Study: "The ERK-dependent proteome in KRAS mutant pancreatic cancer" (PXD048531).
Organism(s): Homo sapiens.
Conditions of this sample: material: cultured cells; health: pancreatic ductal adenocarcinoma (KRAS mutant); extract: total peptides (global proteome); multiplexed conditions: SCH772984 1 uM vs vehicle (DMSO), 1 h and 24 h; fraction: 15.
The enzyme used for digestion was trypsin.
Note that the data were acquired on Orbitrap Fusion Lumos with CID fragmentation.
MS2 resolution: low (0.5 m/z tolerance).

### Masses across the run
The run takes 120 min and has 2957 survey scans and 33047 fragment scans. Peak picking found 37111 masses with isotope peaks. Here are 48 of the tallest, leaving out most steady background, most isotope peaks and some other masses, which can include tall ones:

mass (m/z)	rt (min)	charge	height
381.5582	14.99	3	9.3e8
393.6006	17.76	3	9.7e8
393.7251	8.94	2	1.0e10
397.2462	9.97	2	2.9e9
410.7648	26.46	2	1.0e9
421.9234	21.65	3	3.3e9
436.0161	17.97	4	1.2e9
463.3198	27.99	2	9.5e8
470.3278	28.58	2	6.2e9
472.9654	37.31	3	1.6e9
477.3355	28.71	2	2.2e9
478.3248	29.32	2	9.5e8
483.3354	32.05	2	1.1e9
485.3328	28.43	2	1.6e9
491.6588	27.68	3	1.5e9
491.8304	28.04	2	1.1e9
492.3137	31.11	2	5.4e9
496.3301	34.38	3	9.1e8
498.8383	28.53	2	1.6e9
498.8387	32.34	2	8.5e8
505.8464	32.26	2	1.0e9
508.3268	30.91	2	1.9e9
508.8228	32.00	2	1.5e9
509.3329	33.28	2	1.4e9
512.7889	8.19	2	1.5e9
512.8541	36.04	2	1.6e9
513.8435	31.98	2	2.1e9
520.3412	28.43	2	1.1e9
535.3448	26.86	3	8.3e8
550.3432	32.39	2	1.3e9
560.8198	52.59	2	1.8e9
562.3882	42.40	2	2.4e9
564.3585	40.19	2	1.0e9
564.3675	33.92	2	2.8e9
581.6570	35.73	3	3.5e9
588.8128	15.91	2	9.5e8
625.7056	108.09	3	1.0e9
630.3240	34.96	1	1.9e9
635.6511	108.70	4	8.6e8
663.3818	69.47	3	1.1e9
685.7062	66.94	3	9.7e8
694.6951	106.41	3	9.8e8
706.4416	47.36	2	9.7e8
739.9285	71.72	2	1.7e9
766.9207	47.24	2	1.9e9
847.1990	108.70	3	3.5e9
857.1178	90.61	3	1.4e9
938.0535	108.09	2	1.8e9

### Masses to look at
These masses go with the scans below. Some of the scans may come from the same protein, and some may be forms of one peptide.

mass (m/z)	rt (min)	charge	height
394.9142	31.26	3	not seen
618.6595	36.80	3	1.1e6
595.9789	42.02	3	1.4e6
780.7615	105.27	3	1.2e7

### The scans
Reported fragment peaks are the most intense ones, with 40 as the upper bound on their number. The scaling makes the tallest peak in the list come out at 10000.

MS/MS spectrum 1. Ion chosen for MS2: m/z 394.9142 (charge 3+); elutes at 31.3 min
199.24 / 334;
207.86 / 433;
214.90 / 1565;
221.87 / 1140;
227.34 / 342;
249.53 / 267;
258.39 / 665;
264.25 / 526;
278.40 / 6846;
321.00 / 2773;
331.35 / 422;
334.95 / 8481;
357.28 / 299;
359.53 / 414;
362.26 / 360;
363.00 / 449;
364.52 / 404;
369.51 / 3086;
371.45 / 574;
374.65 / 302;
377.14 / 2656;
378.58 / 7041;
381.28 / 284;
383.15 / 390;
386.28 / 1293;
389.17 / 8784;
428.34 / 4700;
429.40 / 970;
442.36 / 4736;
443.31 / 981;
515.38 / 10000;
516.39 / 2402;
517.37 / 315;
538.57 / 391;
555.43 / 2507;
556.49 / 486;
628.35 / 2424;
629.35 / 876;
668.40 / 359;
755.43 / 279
Best candidate: [TMTpro]-HLLSPVGR
Estimated confidence: firm, 98%
From: Sphingomyelin phosphodiesterase 4 (SMPD4, Q9NXE4)
Matched peaks: 214.90: y4^2+, 221.87: b1^2+, 258.39: y5^2+, 278.40: b2^2+, 331.35: y3, 334.95: b3^2+, 369.51: b4-H2O^2+, 371.45: y7^2+, 378.58: b4^2+, 389.17: precursor-H2O^3+, 428.34: y4, 429.40: y4 isotope, 442.36: b1, 443.31: b1 isotope, 515.38: y5, 516.39: y5 isotope, 555.43: b2, 556.49: b2 isotope, 628.35: y6, 629.35: y6 isotope, 668.40: b3, 755.43: b4

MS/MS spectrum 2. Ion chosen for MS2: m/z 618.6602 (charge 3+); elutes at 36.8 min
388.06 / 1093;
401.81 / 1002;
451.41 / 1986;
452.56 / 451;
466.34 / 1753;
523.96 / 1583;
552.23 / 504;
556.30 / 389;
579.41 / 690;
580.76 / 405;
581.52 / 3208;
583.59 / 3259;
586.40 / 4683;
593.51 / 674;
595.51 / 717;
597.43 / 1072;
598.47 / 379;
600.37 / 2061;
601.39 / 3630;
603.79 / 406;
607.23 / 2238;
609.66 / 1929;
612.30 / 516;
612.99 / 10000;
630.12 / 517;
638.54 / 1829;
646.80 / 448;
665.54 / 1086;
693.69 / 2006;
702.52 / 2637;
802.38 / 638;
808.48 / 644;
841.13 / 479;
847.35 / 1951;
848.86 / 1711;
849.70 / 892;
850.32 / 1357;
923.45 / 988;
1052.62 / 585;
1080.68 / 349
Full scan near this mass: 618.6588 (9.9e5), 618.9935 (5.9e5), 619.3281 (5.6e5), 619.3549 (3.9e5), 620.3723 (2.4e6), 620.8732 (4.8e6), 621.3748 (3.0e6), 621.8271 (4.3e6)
Best candidate: [TMTpro]-VNFHEDDNQK[TMTpro]
Estimated confidence: firm, 99%
From: Inhibitor of Bruton tyrosine kinase (IBTK, Q9P2D0)
Matched peaks: 401.81: b4^2+, 451.41: y1, 452.56: y1 isotope, 466.34: b5^2+, 523.96: b6^2+, 579.41: y2, 581.52: b7^2+, 586.40: y7-H2O^2+, 595.51: y7^2+, 612.99: precursor-H2O^3+, 638.54: b8^2+, 665.54: b3, 693.69: y3 or b9-H2O^2+, 702.52: b9^2+, 802.38: b4, 808.48: y4, 923.45: y5, 1052.62: y6

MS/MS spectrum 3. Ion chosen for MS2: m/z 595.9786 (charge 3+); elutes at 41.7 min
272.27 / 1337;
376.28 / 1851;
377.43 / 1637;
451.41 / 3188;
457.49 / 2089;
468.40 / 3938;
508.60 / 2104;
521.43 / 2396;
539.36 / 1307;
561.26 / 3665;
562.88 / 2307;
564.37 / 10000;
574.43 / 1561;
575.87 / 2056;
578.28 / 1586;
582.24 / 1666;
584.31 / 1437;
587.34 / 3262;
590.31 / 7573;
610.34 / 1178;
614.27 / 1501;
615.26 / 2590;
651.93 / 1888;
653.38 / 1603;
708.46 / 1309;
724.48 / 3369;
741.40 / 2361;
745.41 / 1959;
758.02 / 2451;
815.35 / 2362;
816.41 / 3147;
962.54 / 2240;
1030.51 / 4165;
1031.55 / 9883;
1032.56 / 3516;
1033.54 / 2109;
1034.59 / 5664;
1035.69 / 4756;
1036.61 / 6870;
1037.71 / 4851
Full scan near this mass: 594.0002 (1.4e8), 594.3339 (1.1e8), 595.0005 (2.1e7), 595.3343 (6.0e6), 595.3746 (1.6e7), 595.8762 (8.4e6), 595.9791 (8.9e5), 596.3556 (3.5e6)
Best candidate: [TMTpro]-LGHGDEQTC[Carbamidomethyl]LVPR
Estimated confidence: good, 95%
From: Inhibitor of Bruton tyrosine kinase (IBTK, Q9P2D0)
Matched peaks: 272.27: y2, 457.49: b6^2+, 521.43: b7^2+, 562.88: b8-H2O^2+, 584.31: a3, 590.31: precursor-H2O^3+, 651.93: b9^2+, 708.46: b10^2+, 745.41: y6, 758.02: b11^2+

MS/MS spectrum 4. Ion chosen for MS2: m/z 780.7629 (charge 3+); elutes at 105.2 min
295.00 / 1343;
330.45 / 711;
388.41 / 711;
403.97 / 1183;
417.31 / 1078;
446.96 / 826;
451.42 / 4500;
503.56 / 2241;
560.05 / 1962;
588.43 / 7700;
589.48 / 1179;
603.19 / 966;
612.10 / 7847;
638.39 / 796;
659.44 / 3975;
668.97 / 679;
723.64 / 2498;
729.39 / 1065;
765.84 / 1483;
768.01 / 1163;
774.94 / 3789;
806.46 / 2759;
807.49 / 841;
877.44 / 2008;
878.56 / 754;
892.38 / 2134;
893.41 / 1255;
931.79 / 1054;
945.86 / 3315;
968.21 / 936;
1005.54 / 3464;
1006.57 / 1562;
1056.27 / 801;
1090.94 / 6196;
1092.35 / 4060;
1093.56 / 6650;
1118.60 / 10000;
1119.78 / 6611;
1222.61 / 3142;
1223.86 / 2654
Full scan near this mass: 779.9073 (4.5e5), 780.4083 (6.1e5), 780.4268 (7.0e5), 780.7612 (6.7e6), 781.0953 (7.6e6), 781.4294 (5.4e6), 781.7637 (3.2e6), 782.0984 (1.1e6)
Best candidate: [TMTpro]-TYC[Carbamidomethyl]YLLPTFAFAHK[TMTpro]
Estimated confidence: firm, 99%
From: Pseudouridylate synthase 1 homolog (PUS1, Q9Y606)
Matched peaks: 295.00: y2^2+, 330.45: y3^2+, 403.97: y4^2+, 446.96: b4^2+, 451.42: y1, 560.05: b6^2+, 588.43: y2, 589.48: y2 isotope, 612.10: y8^2+, 659.44: y3, 723.64: b9-H2O^2+, 729.39: b3, 768.01: b10^2+, 774.94: precursor-H2O^3+, 806.46: y4, 807.49: y4 isotope, 877.44: y5 or b12^2+, 892.38: b4, 893.41: b4 isotope, 945.86: b13^2+, 968.21: y13^2+, 1005.54: b5, 1118.60: b6, 1119.78: b6 isotope, 1222.61: y8

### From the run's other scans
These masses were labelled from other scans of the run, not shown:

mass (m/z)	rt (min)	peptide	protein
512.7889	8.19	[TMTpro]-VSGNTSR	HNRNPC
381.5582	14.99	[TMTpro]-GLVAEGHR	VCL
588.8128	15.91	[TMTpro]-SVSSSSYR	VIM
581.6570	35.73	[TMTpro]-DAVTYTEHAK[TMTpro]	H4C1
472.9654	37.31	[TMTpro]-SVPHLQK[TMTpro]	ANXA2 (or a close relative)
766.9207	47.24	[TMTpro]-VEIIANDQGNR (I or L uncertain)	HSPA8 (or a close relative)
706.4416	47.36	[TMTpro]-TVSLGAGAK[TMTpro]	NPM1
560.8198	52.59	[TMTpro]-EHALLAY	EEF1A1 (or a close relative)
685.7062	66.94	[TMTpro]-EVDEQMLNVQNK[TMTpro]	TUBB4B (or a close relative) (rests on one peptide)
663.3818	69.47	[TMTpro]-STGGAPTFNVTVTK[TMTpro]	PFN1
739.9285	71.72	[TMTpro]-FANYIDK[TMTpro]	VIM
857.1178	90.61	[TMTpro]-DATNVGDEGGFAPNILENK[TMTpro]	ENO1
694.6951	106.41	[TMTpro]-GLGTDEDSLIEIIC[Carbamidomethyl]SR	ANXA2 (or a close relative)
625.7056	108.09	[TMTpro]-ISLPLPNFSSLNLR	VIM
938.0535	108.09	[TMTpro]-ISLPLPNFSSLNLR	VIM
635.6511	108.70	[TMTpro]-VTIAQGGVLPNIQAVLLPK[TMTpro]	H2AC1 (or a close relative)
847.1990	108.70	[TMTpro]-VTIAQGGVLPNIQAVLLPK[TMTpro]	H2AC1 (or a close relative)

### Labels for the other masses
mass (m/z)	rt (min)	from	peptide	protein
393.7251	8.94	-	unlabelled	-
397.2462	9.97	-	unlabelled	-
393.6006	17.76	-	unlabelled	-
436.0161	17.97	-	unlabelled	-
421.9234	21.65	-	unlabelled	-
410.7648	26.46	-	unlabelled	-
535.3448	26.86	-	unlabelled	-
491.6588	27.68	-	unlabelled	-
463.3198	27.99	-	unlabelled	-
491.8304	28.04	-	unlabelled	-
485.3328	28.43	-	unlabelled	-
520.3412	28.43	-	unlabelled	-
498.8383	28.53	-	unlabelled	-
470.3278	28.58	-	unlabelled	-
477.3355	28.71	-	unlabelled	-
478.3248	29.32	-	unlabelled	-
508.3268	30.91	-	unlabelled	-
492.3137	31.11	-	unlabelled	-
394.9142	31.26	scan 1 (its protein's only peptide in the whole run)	[TMTpro]-HLLSPVGR	SMPD4 (rests on one peptide)
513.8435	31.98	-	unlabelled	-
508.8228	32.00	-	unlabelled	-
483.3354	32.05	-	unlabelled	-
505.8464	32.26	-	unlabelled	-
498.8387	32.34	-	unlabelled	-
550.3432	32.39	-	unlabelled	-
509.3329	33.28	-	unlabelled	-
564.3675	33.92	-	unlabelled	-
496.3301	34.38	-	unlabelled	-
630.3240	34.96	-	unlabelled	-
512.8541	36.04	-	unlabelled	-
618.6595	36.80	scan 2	[TMTpro]-VNFHEDDNQK[TMTpro]	IBTK
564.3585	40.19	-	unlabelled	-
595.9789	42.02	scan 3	[TMTpro]-LGHGDEQTC[Carbamidomethyl]LVPR	IBTK
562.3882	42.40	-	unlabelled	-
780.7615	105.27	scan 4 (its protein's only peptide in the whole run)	[TMTpro]-TYC[Carbamidomethyl]YLLPTFAFAHK[TMTpro]	PUS1 (rests on one peptide)

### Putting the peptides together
- Scans 2 and 3: 2 peptides of Inhibitor of Bruton tyrosine kinase (IBTK, Q9P2D0). These scans cover residues 209-221 and 671-680 of its 1353 residues.